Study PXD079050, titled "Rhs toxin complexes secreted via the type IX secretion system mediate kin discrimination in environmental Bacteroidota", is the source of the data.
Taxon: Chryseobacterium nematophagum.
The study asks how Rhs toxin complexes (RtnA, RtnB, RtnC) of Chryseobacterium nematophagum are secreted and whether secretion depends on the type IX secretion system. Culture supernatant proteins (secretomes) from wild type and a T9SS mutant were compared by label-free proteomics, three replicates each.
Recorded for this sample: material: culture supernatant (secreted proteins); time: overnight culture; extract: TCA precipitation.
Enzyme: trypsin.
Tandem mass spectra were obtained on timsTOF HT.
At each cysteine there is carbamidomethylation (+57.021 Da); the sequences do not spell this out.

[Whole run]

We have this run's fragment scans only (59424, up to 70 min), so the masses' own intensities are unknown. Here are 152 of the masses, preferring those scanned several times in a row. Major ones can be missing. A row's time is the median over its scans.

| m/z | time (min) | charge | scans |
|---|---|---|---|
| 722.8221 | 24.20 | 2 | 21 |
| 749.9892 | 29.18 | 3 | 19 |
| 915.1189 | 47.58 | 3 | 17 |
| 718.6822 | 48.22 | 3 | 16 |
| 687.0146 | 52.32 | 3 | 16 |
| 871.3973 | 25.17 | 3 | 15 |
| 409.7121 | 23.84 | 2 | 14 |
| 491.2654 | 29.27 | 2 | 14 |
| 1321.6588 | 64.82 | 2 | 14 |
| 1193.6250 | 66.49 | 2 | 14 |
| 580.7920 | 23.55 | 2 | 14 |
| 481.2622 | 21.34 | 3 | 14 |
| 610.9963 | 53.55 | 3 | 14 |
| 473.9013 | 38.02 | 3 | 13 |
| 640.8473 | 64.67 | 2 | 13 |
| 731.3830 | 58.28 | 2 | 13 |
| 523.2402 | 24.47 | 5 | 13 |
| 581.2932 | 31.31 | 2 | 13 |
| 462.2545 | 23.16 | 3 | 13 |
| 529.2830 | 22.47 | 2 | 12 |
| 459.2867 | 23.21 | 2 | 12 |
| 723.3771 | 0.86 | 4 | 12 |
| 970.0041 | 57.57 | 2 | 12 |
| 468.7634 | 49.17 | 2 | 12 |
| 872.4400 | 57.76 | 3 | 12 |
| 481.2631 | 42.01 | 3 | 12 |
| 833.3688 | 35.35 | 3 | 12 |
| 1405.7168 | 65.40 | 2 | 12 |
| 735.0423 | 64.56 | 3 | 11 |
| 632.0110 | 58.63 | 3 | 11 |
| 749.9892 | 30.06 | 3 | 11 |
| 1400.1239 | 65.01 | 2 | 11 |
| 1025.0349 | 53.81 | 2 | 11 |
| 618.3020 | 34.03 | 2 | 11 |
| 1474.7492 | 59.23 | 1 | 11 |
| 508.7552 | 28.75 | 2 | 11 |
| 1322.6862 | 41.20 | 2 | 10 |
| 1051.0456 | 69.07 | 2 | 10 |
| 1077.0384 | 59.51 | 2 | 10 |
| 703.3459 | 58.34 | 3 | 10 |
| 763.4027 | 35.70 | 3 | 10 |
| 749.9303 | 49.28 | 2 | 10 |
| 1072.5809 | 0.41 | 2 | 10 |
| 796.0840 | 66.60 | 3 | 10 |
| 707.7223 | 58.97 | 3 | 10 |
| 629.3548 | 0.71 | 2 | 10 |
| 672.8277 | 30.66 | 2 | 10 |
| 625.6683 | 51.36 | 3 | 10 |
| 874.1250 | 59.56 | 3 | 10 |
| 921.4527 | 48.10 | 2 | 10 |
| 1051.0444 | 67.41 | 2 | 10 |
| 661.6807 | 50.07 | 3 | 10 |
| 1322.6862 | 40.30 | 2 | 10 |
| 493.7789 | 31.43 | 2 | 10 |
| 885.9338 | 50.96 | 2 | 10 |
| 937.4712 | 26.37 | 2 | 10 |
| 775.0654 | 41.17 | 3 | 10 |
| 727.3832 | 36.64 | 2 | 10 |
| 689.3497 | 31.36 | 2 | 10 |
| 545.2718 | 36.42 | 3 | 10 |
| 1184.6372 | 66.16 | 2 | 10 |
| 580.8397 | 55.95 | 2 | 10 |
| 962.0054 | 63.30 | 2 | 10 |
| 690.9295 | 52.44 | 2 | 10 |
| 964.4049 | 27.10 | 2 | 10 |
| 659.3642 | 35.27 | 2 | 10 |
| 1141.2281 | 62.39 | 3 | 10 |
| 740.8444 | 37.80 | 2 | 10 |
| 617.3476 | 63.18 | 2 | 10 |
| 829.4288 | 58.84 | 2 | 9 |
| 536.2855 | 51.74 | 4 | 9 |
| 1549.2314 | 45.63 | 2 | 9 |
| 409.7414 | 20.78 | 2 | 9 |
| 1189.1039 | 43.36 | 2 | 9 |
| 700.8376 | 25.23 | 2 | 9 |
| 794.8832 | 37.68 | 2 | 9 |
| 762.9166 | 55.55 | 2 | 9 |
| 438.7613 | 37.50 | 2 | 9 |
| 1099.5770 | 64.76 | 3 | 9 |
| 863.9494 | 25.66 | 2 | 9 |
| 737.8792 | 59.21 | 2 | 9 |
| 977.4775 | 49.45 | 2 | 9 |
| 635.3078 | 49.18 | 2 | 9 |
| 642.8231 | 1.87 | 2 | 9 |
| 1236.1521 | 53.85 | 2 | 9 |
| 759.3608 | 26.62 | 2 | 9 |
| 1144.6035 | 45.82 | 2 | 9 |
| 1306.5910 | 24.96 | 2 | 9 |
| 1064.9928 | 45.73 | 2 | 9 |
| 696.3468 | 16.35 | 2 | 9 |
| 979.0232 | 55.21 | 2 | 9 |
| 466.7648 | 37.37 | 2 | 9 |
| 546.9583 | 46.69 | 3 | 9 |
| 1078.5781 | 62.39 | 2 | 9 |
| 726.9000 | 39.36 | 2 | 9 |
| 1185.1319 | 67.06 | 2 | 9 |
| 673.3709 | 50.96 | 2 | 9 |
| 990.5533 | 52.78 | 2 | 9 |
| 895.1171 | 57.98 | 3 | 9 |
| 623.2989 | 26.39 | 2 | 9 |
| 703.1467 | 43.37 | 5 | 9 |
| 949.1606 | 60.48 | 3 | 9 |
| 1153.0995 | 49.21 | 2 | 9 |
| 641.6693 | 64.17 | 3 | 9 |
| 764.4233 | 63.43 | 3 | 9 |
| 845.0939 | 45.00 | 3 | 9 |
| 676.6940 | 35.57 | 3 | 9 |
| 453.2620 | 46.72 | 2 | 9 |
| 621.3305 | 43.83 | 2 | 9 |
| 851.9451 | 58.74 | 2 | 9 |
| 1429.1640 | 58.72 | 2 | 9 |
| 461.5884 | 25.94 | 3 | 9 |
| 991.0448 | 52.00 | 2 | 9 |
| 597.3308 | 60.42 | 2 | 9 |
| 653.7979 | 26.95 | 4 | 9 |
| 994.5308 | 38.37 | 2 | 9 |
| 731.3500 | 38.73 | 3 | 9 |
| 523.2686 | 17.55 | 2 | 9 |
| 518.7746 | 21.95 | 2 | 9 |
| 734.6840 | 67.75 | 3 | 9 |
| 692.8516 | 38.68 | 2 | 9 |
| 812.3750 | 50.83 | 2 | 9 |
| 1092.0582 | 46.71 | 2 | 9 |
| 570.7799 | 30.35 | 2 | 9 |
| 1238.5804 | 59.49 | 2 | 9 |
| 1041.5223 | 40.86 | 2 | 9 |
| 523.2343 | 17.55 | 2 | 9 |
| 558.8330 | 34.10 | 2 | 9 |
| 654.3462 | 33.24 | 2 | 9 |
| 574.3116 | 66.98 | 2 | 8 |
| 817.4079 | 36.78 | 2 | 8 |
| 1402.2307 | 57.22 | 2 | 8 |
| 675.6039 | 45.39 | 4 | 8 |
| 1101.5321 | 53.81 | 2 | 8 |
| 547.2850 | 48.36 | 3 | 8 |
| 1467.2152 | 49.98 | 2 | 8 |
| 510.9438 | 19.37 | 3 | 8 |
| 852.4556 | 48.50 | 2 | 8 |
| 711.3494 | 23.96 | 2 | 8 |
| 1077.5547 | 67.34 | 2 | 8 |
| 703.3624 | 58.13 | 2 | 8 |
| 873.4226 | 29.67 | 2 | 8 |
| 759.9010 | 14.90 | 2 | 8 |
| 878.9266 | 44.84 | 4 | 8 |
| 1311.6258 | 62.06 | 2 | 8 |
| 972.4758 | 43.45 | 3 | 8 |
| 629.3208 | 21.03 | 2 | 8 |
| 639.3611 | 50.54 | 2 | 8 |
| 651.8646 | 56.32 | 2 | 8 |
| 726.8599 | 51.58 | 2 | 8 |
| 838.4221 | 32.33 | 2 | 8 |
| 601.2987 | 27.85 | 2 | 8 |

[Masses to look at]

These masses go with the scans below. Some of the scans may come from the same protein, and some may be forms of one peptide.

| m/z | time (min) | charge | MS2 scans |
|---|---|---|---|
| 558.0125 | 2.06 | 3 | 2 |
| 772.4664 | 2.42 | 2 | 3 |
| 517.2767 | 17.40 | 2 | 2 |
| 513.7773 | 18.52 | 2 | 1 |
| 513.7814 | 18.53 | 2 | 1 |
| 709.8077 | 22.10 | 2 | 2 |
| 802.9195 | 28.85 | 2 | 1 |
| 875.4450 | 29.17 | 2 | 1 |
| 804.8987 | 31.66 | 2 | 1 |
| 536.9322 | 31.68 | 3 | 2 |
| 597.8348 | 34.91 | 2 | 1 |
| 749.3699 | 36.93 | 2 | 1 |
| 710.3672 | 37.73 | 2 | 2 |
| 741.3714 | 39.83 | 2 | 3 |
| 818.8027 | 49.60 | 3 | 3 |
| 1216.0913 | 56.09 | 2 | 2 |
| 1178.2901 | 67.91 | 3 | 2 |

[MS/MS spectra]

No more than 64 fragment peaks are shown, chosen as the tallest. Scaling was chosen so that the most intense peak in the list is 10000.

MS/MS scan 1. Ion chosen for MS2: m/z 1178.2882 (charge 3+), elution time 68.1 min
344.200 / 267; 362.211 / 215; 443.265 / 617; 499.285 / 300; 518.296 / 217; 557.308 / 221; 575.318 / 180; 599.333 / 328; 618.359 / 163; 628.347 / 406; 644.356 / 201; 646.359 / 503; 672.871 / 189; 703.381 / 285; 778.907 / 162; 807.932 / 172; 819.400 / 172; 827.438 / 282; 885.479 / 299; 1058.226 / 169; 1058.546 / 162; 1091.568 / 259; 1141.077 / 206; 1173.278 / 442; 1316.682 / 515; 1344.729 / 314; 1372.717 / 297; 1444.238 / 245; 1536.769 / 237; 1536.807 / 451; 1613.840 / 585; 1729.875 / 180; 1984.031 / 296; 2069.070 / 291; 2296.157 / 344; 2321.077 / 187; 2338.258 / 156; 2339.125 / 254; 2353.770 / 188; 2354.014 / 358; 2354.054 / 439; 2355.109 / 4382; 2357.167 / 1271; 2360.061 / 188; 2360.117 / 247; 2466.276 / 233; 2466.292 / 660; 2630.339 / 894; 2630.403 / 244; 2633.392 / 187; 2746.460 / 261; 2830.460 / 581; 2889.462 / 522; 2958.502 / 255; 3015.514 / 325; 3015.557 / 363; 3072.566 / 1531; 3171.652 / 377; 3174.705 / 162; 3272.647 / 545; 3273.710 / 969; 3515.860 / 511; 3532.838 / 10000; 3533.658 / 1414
Suggested sequence: FITVGGAGSLYIGEVQLVDGPDFPSEIKPGATAAR (strong)
Source protein: NAD-dependent epimerase/dehydratase family protein (D1632_15910, A0A3M7LAI4)
Assignments: b(3)-18 = 344.20, b(3) = 362.21, b(4)-18 = 443.27, b(5) = 518.30, b(6)-18 = 557.31, b(6) = 575.32, y(12)^2+ = 599.33, a(7) = 618.36, b(7)-18 = 628.35, b(7) = 646.36, y(13)^2+ = 672.87, b(8) = 703.38, y(15)^2+ = 778.91, b(10)-18 = 885.48, y(33)^3+ = 1091.57, y(13) = 1344.73, y(28)^2+ = 1444.24, y(31)^2+ = 1536.77, y(16) = 1613.84, y(20) = 2069.07, y(25) = 2630.34, y(27) = 2830.46, y(29) = 2958.50, y(30) = 3015.56, y(31) = 3072.57, y(32) = 3171.65, y(33) = 3272.65, prec = 3532.84

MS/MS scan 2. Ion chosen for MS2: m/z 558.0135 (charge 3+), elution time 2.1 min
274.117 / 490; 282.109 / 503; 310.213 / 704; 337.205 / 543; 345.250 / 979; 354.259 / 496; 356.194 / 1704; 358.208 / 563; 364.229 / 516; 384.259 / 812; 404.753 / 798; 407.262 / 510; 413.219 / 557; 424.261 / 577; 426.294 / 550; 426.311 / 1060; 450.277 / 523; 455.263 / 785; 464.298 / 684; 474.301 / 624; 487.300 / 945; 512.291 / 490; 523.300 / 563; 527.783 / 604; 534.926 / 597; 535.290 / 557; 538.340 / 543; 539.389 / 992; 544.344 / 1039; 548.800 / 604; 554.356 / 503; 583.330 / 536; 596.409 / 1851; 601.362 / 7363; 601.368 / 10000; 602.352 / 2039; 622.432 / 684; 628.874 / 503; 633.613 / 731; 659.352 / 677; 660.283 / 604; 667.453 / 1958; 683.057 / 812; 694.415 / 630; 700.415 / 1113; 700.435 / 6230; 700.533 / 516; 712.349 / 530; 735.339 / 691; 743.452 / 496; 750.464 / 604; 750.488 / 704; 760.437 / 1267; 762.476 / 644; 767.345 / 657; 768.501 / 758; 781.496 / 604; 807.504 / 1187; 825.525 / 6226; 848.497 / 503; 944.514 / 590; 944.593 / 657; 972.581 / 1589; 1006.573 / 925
Suggested sequence: KVVVIGATGFVGAQVVK (very strong)
Source protein: NAD-dependent epimerase/dehydratase family protein (D1632_15910, A0A3M7LAI4)
Assignments: b(3)-17 = 310.21, y(3) = 345.25, int VGAQ = 356.19, b(9)-17^2+ = 404.75, y(8)^2+ = 424.26, b(4) = 426.31, b(5) = 539.39, y(5) = 544.34, b(6) = 596.41, y(6) = 601.37, b(7) = 667.45, y(7) = 700.44, b(8)-18 = 750.49, b(8) = 768.50, b(9)-18 = 807.50, b(9) = 825.53, a(10) = 944.59, b(10) = 972.58

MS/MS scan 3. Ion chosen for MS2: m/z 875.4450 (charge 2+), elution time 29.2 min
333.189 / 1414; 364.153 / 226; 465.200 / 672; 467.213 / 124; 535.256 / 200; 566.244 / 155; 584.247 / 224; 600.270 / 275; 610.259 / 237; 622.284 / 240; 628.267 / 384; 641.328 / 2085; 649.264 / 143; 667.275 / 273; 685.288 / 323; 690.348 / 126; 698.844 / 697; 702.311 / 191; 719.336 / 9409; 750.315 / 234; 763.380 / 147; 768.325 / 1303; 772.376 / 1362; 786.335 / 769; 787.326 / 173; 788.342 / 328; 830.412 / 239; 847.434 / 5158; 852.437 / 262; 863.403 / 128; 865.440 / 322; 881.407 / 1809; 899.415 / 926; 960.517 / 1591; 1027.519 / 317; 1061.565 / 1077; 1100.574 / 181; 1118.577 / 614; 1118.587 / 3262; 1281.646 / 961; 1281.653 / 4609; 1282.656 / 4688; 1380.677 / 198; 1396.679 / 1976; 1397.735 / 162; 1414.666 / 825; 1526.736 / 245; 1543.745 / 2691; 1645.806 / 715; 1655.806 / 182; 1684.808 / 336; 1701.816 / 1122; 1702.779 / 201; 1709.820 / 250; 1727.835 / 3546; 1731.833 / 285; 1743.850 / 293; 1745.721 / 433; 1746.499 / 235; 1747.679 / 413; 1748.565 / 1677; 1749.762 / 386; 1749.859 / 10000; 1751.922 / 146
Suggested sequence: not identified

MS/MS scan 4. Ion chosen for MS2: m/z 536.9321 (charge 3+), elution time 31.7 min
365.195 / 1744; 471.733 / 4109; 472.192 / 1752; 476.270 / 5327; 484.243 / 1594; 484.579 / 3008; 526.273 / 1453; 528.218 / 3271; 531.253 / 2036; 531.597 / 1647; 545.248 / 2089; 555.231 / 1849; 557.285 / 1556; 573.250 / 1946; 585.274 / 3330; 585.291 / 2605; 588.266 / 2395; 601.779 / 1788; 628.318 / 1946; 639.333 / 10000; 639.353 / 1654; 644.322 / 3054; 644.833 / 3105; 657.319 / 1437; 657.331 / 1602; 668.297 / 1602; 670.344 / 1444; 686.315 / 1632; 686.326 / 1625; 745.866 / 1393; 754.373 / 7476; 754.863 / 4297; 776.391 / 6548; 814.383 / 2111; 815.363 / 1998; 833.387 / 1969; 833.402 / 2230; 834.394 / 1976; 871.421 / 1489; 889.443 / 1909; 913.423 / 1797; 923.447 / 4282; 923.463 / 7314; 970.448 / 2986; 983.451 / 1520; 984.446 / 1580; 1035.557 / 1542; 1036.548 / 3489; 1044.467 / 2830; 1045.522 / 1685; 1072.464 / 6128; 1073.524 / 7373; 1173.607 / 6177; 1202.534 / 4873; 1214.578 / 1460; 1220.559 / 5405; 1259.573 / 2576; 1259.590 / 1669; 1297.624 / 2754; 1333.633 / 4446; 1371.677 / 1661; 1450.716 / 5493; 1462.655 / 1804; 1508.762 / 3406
Suggested sequence: TGYNHLFHYSLEK (very strong)
Source protein: S9 family peptidase (D1632_05005, A0A3M7LE73)
Assignments: int NHL = 365.20, int GYNH = 472.19, y(4) = 476.27, y(11)^3+ = 484.24, prec-17^3+ = 531.25, a(5) = 545.25, b(5)-18 = 555.23, b(5) = 573.25, b(10)-18^2+ = 601.78, y(5) = 639.33, y(10)^2+ = 644.32, b(6) = 686.33, y(12)-17^2+ = 745.87, y(12)^2+ = 754.37, y(6) = 776.39, b(7) = 833.39, b(7) M+1 = 834.39, y(7) = 923.46, b(8) = 970.45, y(8) = 1036.55, y(9) = 1173.61, b(10)-18 = 1202.53, b(10) = 1220.56, b(11) = 1333.63, y(11) = 1450.72, b(12) = 1462.66

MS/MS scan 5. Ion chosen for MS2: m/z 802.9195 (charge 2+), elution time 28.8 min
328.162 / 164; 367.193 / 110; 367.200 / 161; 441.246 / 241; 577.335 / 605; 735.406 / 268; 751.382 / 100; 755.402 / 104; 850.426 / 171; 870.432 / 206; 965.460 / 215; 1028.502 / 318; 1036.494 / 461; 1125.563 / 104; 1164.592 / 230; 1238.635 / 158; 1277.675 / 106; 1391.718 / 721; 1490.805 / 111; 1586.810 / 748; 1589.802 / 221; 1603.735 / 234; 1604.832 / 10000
Suggested sequence: NVNLKADDGTPLYGK (very strong)
Source protein: S9 family peptidase (D1632_05005, A0A3M7LE73)
Assignments: b(3) = 328.16, y(3) = 367.20, b(4) = 441.25, y(5) = 577.34, y(7) = 735.41, b(7) = 755.40, y(8) = 850.43, b(8) = 870.43, y(9) = 965.46, b(10) = 1028.50, y(10) = 1036.49, b(11) = 1125.56, y(11) = 1164.59, b(12) = 1238.64, y(12) = 1277.68, y(13) = 1391.72, prec = 1604.83

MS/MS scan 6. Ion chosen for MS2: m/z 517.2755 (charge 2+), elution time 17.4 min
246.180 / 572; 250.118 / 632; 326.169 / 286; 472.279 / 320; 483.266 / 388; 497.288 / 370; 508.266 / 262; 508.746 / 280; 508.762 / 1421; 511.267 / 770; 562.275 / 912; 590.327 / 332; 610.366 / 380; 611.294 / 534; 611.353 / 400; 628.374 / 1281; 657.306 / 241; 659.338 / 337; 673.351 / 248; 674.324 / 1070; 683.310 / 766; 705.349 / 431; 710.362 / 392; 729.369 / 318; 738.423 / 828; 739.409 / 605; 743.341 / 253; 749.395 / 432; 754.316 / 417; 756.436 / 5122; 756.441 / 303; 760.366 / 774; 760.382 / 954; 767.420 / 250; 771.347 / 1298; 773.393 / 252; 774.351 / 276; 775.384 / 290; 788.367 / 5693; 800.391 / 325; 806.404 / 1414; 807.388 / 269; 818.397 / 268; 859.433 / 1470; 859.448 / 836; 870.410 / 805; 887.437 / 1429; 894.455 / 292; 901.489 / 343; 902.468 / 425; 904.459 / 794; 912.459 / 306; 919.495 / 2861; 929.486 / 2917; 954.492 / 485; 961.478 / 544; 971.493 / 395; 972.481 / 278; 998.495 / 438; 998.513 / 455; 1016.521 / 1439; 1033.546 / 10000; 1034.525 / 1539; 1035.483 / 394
Suggested sequence: NYQRPEVK (very strong)
Source protein: S9 family peptidase (D1632_05005, A0A3M7LE73)
Assignments: y(2) = 246.18, a(2) = 250.12, int PEV = 326.17, y(4) = 472.28, prec-18^2+ = 508.27, prec-17^2+ = 508.76, b(4) = 562.28, y(5)-18 = 610.37, y(5)-17 = 611.35, y(5) = 628.37, b(5) = 659.34, y(6)-18 = 738.42, y(6)-17 = 739.41, y(6) = 756.44, b(6)-17 = 771.35, b(6) = 788.37, b(7)-17 = 870.41, b(7) = 887.44, y(7)-18 = 901.49, y(7)-17 = 902.47, y(7) = 919.50, prec = 1033.55

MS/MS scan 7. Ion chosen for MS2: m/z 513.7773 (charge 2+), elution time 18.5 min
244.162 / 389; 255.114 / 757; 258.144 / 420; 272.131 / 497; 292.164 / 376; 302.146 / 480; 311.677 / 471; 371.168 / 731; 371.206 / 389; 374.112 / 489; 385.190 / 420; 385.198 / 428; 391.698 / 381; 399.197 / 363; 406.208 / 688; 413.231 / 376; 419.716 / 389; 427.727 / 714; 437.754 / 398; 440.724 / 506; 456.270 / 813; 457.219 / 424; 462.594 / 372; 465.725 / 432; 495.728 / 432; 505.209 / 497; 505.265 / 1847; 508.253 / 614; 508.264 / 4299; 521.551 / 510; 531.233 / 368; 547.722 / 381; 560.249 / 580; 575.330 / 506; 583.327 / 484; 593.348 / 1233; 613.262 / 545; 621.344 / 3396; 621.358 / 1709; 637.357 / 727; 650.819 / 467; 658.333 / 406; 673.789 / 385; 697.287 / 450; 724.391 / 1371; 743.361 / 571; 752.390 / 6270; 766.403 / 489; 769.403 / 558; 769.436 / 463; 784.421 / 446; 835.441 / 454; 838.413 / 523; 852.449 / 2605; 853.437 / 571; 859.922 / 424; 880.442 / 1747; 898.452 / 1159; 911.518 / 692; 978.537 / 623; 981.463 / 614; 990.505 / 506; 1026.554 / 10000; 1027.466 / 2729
Suggested sequence: DRVHLMQK (very strong)
Source protein: S9 family peptidase (D1632_05005, A0A3M7LE73)
Assignments: b(2)-17 = 255.11, y(2)-17 = 258.14, b(2) = 272.13, b(3) = 371.21, y(3) = 406.21, b(7)^2+ = 440.72, y(7)^2+ = 456.27, prec-17^2+ = 505.27, b(4) = 508.26, a(5) = 593.35, b(5) = 621.34, a(6) = 724.39, b(6) = 752.39, a(7) = 852.45, b(7) = 880.44, y(7) = 911.52, prec = 1026.55

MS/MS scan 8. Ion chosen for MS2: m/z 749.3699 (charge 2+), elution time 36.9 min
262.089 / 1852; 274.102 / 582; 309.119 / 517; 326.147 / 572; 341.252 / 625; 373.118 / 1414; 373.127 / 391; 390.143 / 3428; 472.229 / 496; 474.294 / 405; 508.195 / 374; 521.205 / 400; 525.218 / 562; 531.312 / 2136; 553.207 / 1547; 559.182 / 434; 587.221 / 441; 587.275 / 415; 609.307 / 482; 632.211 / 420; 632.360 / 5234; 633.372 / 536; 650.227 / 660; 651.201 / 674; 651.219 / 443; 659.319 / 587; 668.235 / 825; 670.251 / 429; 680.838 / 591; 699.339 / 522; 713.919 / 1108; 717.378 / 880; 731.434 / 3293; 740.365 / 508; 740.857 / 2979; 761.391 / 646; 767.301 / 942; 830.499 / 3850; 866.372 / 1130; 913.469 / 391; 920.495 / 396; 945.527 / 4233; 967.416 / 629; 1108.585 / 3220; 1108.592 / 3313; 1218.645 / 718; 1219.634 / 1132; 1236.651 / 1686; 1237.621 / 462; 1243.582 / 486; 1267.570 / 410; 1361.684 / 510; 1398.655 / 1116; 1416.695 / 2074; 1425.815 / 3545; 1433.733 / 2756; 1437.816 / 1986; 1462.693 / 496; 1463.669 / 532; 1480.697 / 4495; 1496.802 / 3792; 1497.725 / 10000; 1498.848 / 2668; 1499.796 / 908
Suggested sequence: M[Oxidation]NQYDVVTGDLVK (very strong)
Source protein: S9 family peptidase (D1632_05005, A0A3M7LE73)
Assignments: b(2) = 262.09, int TGD = 274.10, b(3)-64 = 326.15, b(3)-17 = 373.12, b(3) = 390.14, y(4) = 474.29, y(5) = 531.31, b(4) = 553.21, y(6) = 632.36, b(5)-18 = 650.23, b(5)-17 = 651.20, b(5) = 668.24, y(7) = 731.43, prec-18^2+ = 740.37, prec-17^2+ = 740.86, b(6) = 767.30, y(8) = 830.50, b(7) = 866.37, y(9) = 945.53, b(8) = 967.42, y(10) = 1108.59, y(11)-18 = 1218.65, y(11)-17 = 1219.63, y(11) = 1236.65, prec = 1497.73

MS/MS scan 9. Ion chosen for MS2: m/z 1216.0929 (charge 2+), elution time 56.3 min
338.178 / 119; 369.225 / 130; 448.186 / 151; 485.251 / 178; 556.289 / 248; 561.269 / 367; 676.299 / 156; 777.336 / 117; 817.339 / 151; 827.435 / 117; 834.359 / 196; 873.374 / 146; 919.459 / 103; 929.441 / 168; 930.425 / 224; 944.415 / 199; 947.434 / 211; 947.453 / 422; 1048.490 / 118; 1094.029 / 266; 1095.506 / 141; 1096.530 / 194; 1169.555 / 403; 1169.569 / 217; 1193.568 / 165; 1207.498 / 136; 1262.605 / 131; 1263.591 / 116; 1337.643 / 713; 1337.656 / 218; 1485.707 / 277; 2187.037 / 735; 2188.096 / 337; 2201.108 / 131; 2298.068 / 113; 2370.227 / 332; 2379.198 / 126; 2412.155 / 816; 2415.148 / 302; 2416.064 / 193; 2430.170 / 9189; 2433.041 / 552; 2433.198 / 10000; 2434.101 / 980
Suggested sequence: NEFGIDTGIFPAPNSESVAFYR (strong)
Source protein: S9 family peptidase (D1632_05005, A0A3M7LE73)
Assignments: y(2) = 338.18, b(4) = 448.19, y(3) = 485.25, y(4) = 556.29, b(5) = 561.27, b(6) = 676.30, b(7) = 777.34, b(8)-17 = 817.34, b(8) = 834.36, b(9)-18 = 929.44, b(9)-17 = 930.43, b(9) = 947.45, y(10) = 1169.56, b(12) = 1262.61, y(12) = 1337.64, y(20) = 2188.10

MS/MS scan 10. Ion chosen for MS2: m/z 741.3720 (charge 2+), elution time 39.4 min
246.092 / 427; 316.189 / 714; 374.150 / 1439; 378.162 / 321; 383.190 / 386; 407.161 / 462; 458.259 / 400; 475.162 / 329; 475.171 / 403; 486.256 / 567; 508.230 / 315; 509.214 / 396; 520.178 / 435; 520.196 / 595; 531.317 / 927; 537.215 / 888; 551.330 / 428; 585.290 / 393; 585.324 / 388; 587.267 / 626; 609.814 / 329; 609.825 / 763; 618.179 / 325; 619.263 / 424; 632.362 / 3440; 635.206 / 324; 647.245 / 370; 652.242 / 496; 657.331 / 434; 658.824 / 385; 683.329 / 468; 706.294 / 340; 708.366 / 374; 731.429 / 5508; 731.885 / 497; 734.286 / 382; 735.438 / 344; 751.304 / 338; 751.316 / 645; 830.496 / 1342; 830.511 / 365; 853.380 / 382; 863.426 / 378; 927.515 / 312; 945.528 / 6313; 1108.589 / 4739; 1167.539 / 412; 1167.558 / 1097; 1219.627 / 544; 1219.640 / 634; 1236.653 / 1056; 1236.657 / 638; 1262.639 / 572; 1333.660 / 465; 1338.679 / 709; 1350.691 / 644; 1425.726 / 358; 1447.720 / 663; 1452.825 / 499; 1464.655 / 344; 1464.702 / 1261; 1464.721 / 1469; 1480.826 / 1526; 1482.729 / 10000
Compared with scan 8, the neutral mass is about 16.00 Da lighter. The peaks in common include that scan's y(5), y(6), y(7), y(8), y(9), y(10) and y(11). Moved by the same mass: scan 8's b(2) to 246.09, b(3) to 374.15, b(4) to 537.22, b(5) to 652.24, b(6) to 751.30.
Suggested sequence: MNQYDVVTGDLVK (very strong)
Source protein: S9 family peptidase (D1632_05005, A0A3M7LE73)
Assignments: b(2) = 246.09, b(3) = 374.15, y(5) = 531.32, b(4) = 537.22, y(11)-18^2+ = 609.83, y(6) = 632.36, b(5) = 652.24, y(7) = 731.43, b(6)-17 = 734.29, b(6) = 751.30, y(8) = 830.50, y(9)-18 = 927.52, y(9) = 945.53, y(10) = 1108.59, y(11)-17 = 1219.63, y(11) = 1236.65, y(12)-17 = 1333.66, y(12) = 1350.69

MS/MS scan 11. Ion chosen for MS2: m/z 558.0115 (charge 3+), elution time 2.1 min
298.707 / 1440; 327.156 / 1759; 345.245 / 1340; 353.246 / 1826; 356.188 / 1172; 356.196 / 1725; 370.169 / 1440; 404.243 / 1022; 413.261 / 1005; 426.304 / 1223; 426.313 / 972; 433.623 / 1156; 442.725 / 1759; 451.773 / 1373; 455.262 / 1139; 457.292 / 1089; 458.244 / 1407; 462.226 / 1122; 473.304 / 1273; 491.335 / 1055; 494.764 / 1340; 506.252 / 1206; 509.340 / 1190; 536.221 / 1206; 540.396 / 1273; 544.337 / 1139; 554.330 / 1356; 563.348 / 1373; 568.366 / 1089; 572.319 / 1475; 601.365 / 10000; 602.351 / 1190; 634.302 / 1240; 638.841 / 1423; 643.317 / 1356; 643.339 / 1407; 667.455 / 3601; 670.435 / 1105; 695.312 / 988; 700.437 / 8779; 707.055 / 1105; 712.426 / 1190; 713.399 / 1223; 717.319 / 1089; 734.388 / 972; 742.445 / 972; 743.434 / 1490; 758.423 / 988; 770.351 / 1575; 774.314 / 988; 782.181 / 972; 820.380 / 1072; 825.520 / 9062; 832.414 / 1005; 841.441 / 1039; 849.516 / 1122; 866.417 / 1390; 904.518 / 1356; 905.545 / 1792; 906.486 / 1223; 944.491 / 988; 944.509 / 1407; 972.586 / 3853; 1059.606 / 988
The same precursor as scan 2 and at about the same time. The peaks in common include scan 2's b(4), b(7), b(9), b(10), y(3), y(5), y(6) and y(7).
Suggested sequence: KVVVIGATGFVGAQVVK (very strong)
Source protein: NAD-dependent epimerase/dehydratase family protein (D1632_15910, A0A3M7LAI4)
Assignments: b(6)^2+ = 298.71, y(3) = 345.25, int VGAQ = 356.19, b(9)^2+ = 413.26, b(4) = 426.30, y(4) = 473.30, y(10)-17^2+ = 494.76, y(5) = 544.34, y(6) = 601.37, b(7) = 667.46, y(7) = 700.44, b(9) = 825.52, y(9) = 904.52, b(10) = 972.59

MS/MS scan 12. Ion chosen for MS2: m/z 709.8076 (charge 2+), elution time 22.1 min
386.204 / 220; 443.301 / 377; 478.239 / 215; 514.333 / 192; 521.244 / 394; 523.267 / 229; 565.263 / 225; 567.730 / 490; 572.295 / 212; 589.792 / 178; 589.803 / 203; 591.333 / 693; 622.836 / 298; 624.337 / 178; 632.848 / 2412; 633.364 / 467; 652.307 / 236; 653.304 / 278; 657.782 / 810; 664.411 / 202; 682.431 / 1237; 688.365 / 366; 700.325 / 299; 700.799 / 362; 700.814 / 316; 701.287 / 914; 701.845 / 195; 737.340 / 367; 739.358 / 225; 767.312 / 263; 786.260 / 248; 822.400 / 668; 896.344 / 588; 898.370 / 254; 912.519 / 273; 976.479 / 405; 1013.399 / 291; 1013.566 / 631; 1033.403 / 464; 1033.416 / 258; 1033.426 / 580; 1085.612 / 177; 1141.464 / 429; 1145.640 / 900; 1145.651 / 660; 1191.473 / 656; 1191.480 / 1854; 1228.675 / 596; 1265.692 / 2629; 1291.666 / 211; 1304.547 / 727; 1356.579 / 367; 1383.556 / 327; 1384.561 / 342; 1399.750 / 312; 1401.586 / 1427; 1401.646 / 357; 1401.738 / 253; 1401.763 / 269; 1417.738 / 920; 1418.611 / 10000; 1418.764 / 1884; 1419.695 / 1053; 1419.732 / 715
Suggested sequence: NLGTHEMDDQMK (very strong)
Source protein: S9 family peptidase (D1632_05005, A0A3M7LE73)
Assignments: b(4) = 386.20, y(4) = 521.24, b(5) = 523.27, y(9)^2+ = 567.73, b(6) = 652.31, prec-18^2+ = 700.80, prec-17^2+ = 701.29, y(6) = 767.31, y(7) = 896.34, b(8) = 898.37, b(9) = 1013.40, y(8) = 1033.40, b(10) = 1141.46, y(10) = 1191.48, y(11) = 1304.55, prec = 1418.61

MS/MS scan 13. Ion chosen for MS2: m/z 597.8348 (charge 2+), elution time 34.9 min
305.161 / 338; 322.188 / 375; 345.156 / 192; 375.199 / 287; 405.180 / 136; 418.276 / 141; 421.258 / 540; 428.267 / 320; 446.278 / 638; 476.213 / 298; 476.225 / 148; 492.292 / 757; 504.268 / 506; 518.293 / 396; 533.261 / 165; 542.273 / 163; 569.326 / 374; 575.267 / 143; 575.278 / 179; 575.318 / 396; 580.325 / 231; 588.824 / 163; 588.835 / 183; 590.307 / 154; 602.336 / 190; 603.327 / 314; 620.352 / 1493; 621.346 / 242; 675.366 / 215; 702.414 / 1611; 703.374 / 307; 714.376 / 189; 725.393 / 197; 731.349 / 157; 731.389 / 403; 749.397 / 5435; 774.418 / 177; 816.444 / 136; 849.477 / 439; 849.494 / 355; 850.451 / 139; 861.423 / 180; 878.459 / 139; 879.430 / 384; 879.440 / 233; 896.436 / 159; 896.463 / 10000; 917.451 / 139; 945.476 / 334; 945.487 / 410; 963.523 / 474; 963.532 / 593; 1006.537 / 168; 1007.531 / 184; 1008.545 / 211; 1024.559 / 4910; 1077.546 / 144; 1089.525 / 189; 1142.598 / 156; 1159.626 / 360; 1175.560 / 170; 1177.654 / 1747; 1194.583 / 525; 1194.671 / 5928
Suggested sequence: GLKFEQAVFR (very strong)
Source protein: S9 family peptidase (D1632_05005, A0A3M7LE73)
Assignments: y(2)-17 = 305.16, y(2) = 322.19, y(6)^2+ = 375.20, int FEQ = 405.18, y(3) = 421.26, b(4)-18 = 428.27, b(4) = 446.28, int FEQA = 476.21, y(4) = 492.29, y(8)-17^2+ = 504.27, y(9)^2+ = 569.33, b(5) = 575.32, prec-18^2+ = 588.84, y(5)-17 = 603.33, y(5) = 620.35, b(6) = 703.37, y(6)-18 = 731.39, y(6) = 749.40, b(7) = 774.42, y(7)-18 = 878.46, y(7)-17 = 879.44, y(7) = 896.46, y(8)-18 = 1006.54, y(8)-17 = 1007.53, y(8) = 1024.56, prec = 1194.67

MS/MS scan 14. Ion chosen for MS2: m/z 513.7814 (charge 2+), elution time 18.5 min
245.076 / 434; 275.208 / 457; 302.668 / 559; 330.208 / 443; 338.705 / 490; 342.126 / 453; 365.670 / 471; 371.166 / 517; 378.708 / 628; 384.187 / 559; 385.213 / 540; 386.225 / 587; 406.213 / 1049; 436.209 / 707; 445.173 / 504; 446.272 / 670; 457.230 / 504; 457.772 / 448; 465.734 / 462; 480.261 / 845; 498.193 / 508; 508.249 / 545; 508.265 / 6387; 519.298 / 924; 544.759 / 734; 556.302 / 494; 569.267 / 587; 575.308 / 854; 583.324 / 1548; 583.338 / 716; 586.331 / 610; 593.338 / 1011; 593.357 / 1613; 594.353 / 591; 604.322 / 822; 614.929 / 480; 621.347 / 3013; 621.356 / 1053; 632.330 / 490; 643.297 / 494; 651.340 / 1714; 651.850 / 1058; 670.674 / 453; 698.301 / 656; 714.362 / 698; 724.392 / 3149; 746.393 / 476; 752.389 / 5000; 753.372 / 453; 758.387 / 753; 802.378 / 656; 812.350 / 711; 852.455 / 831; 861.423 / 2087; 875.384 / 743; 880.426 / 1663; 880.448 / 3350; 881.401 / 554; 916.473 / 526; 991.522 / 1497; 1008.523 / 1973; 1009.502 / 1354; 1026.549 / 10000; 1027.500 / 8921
The same precursor as scan 7 and at about the same time. Recurring here: scan 7's b(4), b(5), b(6), b(7) and y(3).
Suggested sequence: DRVHLMQK (strong)
Source protein: S9 family peptidase (D1632_05005, A0A3M7LE73)
Assignments: b(5)-17^2+ = 302.67, y(3) = 406.21, b(4) = 508.27, y(4) = 519.30, a(5) = 593.36, b(5)-17 = 604.32, b(5) = 621.35, a(6) = 724.39, b(6) = 752.39, a(7) = 852.46, b(7) = 880.45, prec = 1026.55

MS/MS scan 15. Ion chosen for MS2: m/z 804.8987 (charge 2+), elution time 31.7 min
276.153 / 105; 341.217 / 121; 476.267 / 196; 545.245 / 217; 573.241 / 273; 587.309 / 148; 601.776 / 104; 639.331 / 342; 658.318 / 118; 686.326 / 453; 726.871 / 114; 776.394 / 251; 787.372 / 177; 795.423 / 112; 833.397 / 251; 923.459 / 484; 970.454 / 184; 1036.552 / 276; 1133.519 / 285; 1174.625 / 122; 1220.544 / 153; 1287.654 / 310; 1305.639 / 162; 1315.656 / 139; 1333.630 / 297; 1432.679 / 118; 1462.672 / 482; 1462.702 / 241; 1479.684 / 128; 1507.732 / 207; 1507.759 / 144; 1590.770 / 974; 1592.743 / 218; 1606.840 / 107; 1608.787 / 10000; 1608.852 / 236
Same neutral mass as scan 4, in a different charge state and at about the same time. The peaks in common include scan 4's b(10), b(11), b(12), y(4), y(5), y(6), y(7) and y(8).
Suggested sequence: TGYNHLFHYSLEK (very strong)
Source protein: S9 family peptidase (D1632_05005, A0A3M7LE73)
Assignments: y(2) = 276.15, y(4) = 476.27, a(5) = 545.25, b(5) = 573.24, y(9)^2+ = 587.31, b(10)-18^2+ = 601.78, y(5) = 639.33, b(11)-18^2+ = 658.32, b(6) = 686.33, y(6) = 776.39, b(7) = 833.40, y(7) = 923.46, b(8) = 970.45, y(8) = 1036.55, b(9) = 1133.52, b(10) = 1220.54, y(10) = 1287.65, a(11) = 1305.64, b(11) = 1333.63, y(11)-18 = 1432.68, b(12) = 1462.67, y(12) = 1507.73, prec = 1608.79

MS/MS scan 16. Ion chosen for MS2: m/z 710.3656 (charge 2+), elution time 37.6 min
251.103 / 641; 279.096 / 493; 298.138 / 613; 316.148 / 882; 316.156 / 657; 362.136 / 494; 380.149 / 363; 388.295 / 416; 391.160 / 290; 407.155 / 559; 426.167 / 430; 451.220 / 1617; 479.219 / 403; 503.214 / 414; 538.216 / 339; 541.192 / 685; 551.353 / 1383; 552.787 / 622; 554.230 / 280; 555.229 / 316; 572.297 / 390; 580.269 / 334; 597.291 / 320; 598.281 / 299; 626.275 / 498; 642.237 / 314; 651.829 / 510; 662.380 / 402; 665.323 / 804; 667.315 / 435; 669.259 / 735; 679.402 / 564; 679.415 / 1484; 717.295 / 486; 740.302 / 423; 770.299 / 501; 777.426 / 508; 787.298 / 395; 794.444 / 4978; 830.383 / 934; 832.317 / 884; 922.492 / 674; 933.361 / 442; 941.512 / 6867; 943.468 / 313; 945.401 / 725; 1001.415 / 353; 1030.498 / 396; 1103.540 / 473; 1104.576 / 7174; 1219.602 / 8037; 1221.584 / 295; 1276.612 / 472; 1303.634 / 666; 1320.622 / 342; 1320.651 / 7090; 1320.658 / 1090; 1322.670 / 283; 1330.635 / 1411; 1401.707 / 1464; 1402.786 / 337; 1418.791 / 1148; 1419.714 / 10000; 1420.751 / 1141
Suggested sequence: VTDYFDQYLKK (very strong)
Source protein: S9 family peptidase (D1632_05005, A0A3M7LE73)
Assignments: int DY-28 = 251.10, int DY = 279.10, b(3)-18 = 298.14, b(3) = 316.15, int TDY-18 = 362.14, int TDY = 380.15, y(3) = 388.30, int FDQ = 391.16, int DQY = 407.16, int DYF = 426.17, a(4) = 451.22, b(4) = 479.22, int DYFD = 541.19, y(4) = 551.35, y(8)^2+ = 552.79, b(5) = 626.28, y(10)-18^2+ = 651.83, y(5)-17 = 662.38, y(5) = 679.42, y(6)-17 = 777.43, y(6) = 794.44, y(7) = 941.51, y(8) = 1104.58, y(9) = 1219.60, y(10)-17 = 1303.63, y(10) = 1320.65, prec = 1419.71

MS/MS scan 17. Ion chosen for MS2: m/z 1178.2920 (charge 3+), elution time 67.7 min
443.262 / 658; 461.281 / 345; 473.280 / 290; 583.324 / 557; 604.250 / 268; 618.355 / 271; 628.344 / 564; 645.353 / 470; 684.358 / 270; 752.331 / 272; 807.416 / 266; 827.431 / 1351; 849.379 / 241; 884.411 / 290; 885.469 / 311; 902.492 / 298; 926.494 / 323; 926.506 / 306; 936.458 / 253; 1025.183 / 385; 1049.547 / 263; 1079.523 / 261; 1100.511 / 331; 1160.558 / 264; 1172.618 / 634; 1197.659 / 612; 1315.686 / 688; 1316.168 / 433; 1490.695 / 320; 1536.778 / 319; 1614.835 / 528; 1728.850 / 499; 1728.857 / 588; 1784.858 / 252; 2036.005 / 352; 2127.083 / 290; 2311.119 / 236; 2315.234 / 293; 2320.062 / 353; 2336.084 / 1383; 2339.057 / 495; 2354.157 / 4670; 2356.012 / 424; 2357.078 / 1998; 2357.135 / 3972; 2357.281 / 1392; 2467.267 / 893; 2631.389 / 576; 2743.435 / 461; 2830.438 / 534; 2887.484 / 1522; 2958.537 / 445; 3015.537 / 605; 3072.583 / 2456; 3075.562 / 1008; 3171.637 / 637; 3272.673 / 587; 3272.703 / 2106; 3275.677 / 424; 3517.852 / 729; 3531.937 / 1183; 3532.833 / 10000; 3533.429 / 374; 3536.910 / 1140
The same precursor as scan 1 and at about the same time. Shared peaks include scan 1's y(27), y(29), y(30), y(31), y(31)^2+, y(32) and y(33).
Suggested sequence: FITVGGAGSLYIGEVQLVDGPDFPSEIKPGATAAR (strong)
Source protein: NAD-dependent epimerase/dehydratase family protein (D1632_15910, A0A3M7LAI4)
Assignments: b(4)-18 = 443.26, b(4) = 461.28, b(7)-18 = 628.34, y(16)^2+ = 807.42, b(10)-18 = 885.47, prec-17^3+ = 1172.62, y(12) = 1197.66, y(25)^2+ = 1315.69, y(31)^2+ = 1536.78, y(17) = 1728.86, y(23) = 2354.16, y(24) = 2467.27, y(26) = 2743.44, y(27) = 2830.44, y(28) = 2887.48, y(29) = 2958.54, y(30) = 3015.54, y(31) = 3072.58, y(32) = 3171.64, y(33) = 3272.67, prec = 3532.83

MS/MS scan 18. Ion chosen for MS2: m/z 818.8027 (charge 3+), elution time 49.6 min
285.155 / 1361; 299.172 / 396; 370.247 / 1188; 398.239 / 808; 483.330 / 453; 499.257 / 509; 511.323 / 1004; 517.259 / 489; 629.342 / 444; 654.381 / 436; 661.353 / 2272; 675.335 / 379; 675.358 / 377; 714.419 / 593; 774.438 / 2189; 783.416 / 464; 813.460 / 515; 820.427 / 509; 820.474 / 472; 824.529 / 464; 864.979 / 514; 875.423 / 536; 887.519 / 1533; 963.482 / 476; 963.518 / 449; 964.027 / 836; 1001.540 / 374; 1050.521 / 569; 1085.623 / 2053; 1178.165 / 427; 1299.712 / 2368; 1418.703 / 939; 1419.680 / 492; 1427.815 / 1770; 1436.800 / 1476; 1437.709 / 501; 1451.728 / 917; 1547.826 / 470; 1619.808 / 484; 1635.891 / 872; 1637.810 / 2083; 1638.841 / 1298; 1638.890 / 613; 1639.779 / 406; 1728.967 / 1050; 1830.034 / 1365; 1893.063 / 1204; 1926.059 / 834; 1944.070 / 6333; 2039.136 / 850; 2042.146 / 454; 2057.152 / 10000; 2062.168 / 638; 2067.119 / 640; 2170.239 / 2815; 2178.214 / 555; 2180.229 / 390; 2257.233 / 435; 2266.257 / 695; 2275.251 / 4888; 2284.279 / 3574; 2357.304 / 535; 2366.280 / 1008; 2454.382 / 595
Suggested sequence: VANIINTSTLKPDSILIGENTLK (very strong)
Source protein: S9 family peptidase (D1632_05005, A0A3M7LE73)
Assignments: b(3) = 285.16, int ANI = 299.17, a(4) = 370.25, b(4) = 398.24, a(5) = 483.33, b(5) = 511.32, y(6) = 661.35, y(13)^2+ = 714.42, y(7) = 774.44, b(8) = 813.46, y(16)^2+ = 864.98, y(8) = 887.52, y(18)-18^2+ = 963.52, y(18)-17^2+ = 964.03, y(20)^2+ = 1085.62, y(22)^2+ = 1178.17, y(12) = 1299.71, y(13) = 1427.82, b(14)-18 = 1436.80, y(16) = 1728.97, y(17) = 1830.03, y(18)-18 = 1926.06, y(18) = 1944.07, y(19)-18 = 2039.14, y(19) = 2057.15, y(20) = 2170.24, y(21)-18 = 2266.26, y(21) = 2284.28, prec = 2454.38

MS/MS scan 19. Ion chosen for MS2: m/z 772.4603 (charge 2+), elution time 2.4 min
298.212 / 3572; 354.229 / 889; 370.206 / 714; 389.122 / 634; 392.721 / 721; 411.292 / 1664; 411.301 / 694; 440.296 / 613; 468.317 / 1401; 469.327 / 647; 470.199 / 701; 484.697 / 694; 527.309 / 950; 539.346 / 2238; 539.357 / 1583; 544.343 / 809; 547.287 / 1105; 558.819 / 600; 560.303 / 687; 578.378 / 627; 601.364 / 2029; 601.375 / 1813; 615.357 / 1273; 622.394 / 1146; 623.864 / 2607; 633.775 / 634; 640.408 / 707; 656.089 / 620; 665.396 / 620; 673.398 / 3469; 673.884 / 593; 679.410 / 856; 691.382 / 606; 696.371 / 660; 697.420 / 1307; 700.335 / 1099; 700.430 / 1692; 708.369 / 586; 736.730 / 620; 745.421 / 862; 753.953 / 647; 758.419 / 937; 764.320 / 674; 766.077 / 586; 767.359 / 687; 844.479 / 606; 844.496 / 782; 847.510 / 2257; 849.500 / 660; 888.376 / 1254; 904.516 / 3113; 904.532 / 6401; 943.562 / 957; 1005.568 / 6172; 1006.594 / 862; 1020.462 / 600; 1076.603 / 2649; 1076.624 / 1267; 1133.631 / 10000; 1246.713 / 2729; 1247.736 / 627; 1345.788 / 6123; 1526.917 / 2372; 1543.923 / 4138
Compared with scan 11, this peptide measures about 128.11 Da lighter. Recurring here: that scan's y(5), y(6), y(7) and y(9). Moved by the same mass: scan 11's b(7) to 539.36 (b(6) here), b(9) to 697.42 (b(8) here), b(10) to 844.50 (b(9) here).
Suggested sequence: VVVIGATGFVGAQVVK (very strong)
Source protein: NAD-dependent epimerase/dehydratase family protein (D1632_15910, A0A3M7LAI4)
Assignments: b(3) = 298.21, b(4) = 411.30, b(5) = 468.32, y(5)-17 = 527.31, b(6) = 539.36, y(5) = 544.34, y(6) = 601.36, y(13)-17^2+ = 615.36, b(7)-18 = 622.39, y(13)^2+ = 623.86, b(7) = 640.41, y(14)^2+ = 673.40, b(8)-18 = 679.41, b(8) = 697.42, y(7) = 700.43, b(9) = 844.50, y(8) = 847.51, y(9) = 904.53, b(10) = 943.56, y(10) = 1005.57, y(11) = 1076.60, y(12) = 1133.63, y(13) = 1246.71, y(14) = 1345.79, prec = 1543.92

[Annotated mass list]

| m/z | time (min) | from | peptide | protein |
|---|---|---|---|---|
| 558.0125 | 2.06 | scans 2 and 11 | KVVVIGATGFVGAQVVK | NAD-dependent epimerase/dehydratase family protein (A0A3M7LAI4) |
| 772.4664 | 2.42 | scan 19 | VVVIGATGFVGAQVVK | NAD-dependent epimerase/dehydratase family protein (A0A3M7LAI4) |
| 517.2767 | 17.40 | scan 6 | NYQRPEVK | S9 family peptidase (A0A3M7LE73) |
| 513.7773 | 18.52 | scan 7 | DRVHLMQK | S9 family peptidase (A0A3M7LE73) |
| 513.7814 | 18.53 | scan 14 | DRVHLMQK | S9 family peptidase (A0A3M7LE73) |
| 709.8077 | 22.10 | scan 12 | NLGTHEMDDQMK | S9 family peptidase (A0A3M7LE73) |
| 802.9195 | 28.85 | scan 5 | NVNLKADDGTPLYGK | S9 family peptidase (A0A3M7LE73) |
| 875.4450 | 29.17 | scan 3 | not assigned | - |
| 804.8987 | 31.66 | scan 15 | TGYNHLFHYSLEK | S9 family peptidase (A0A3M7LE73) |
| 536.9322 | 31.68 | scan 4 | TGYNHLFHYSLEK | S9 family peptidase (A0A3M7LE73) |
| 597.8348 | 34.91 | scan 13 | GLKFEQAVFR | S9 family peptidase (A0A3M7LE73) |
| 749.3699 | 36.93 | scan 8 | M[Oxidation]NQYDVVTGDLVK | S9 family peptidase (A0A3M7LE73) |
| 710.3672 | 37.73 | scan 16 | VTDYFDQYLKK | S9 family peptidase (A0A3M7LE73) |
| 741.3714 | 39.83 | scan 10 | MNQYDVVTGDLVK | S9 family peptidase (A0A3M7LE73) |
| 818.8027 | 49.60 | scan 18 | VANIINTSTLKPDSILIGENTLK | S9 family peptidase (A0A3M7LE73) |
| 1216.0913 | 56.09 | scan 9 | NEFGIDTGIFPAPNSESVAFYR | S9 family peptidase (A0A3M7LE73) |
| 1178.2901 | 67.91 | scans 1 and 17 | FITVGGAGSLYIGEVQLVDGPDFPSEIKPGATAAR | NAD-dependent epimerase/dehydratase family protein (A0A3M7LAI4) |

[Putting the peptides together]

- Scans 1, 2, 11, 17 and 19: 3 peptides of NAD-dependent epimerase/dehydratase family protein (D1632_15910, A0A3M7LAI4). These scans cover residues 3-19 and 103-137 of its 216 residues.
- Scans 4, 5, 6, 7, 8, 9, 10, 12, 13, 14, 15, 16 and 18: 10 peptides of S9 family peptidase (D1632_05005, A0A3M7LE73). These scans cover residues 182-203, 290-302, 336-348, 431-476, 538-559 and 694-712 of its 712 residues.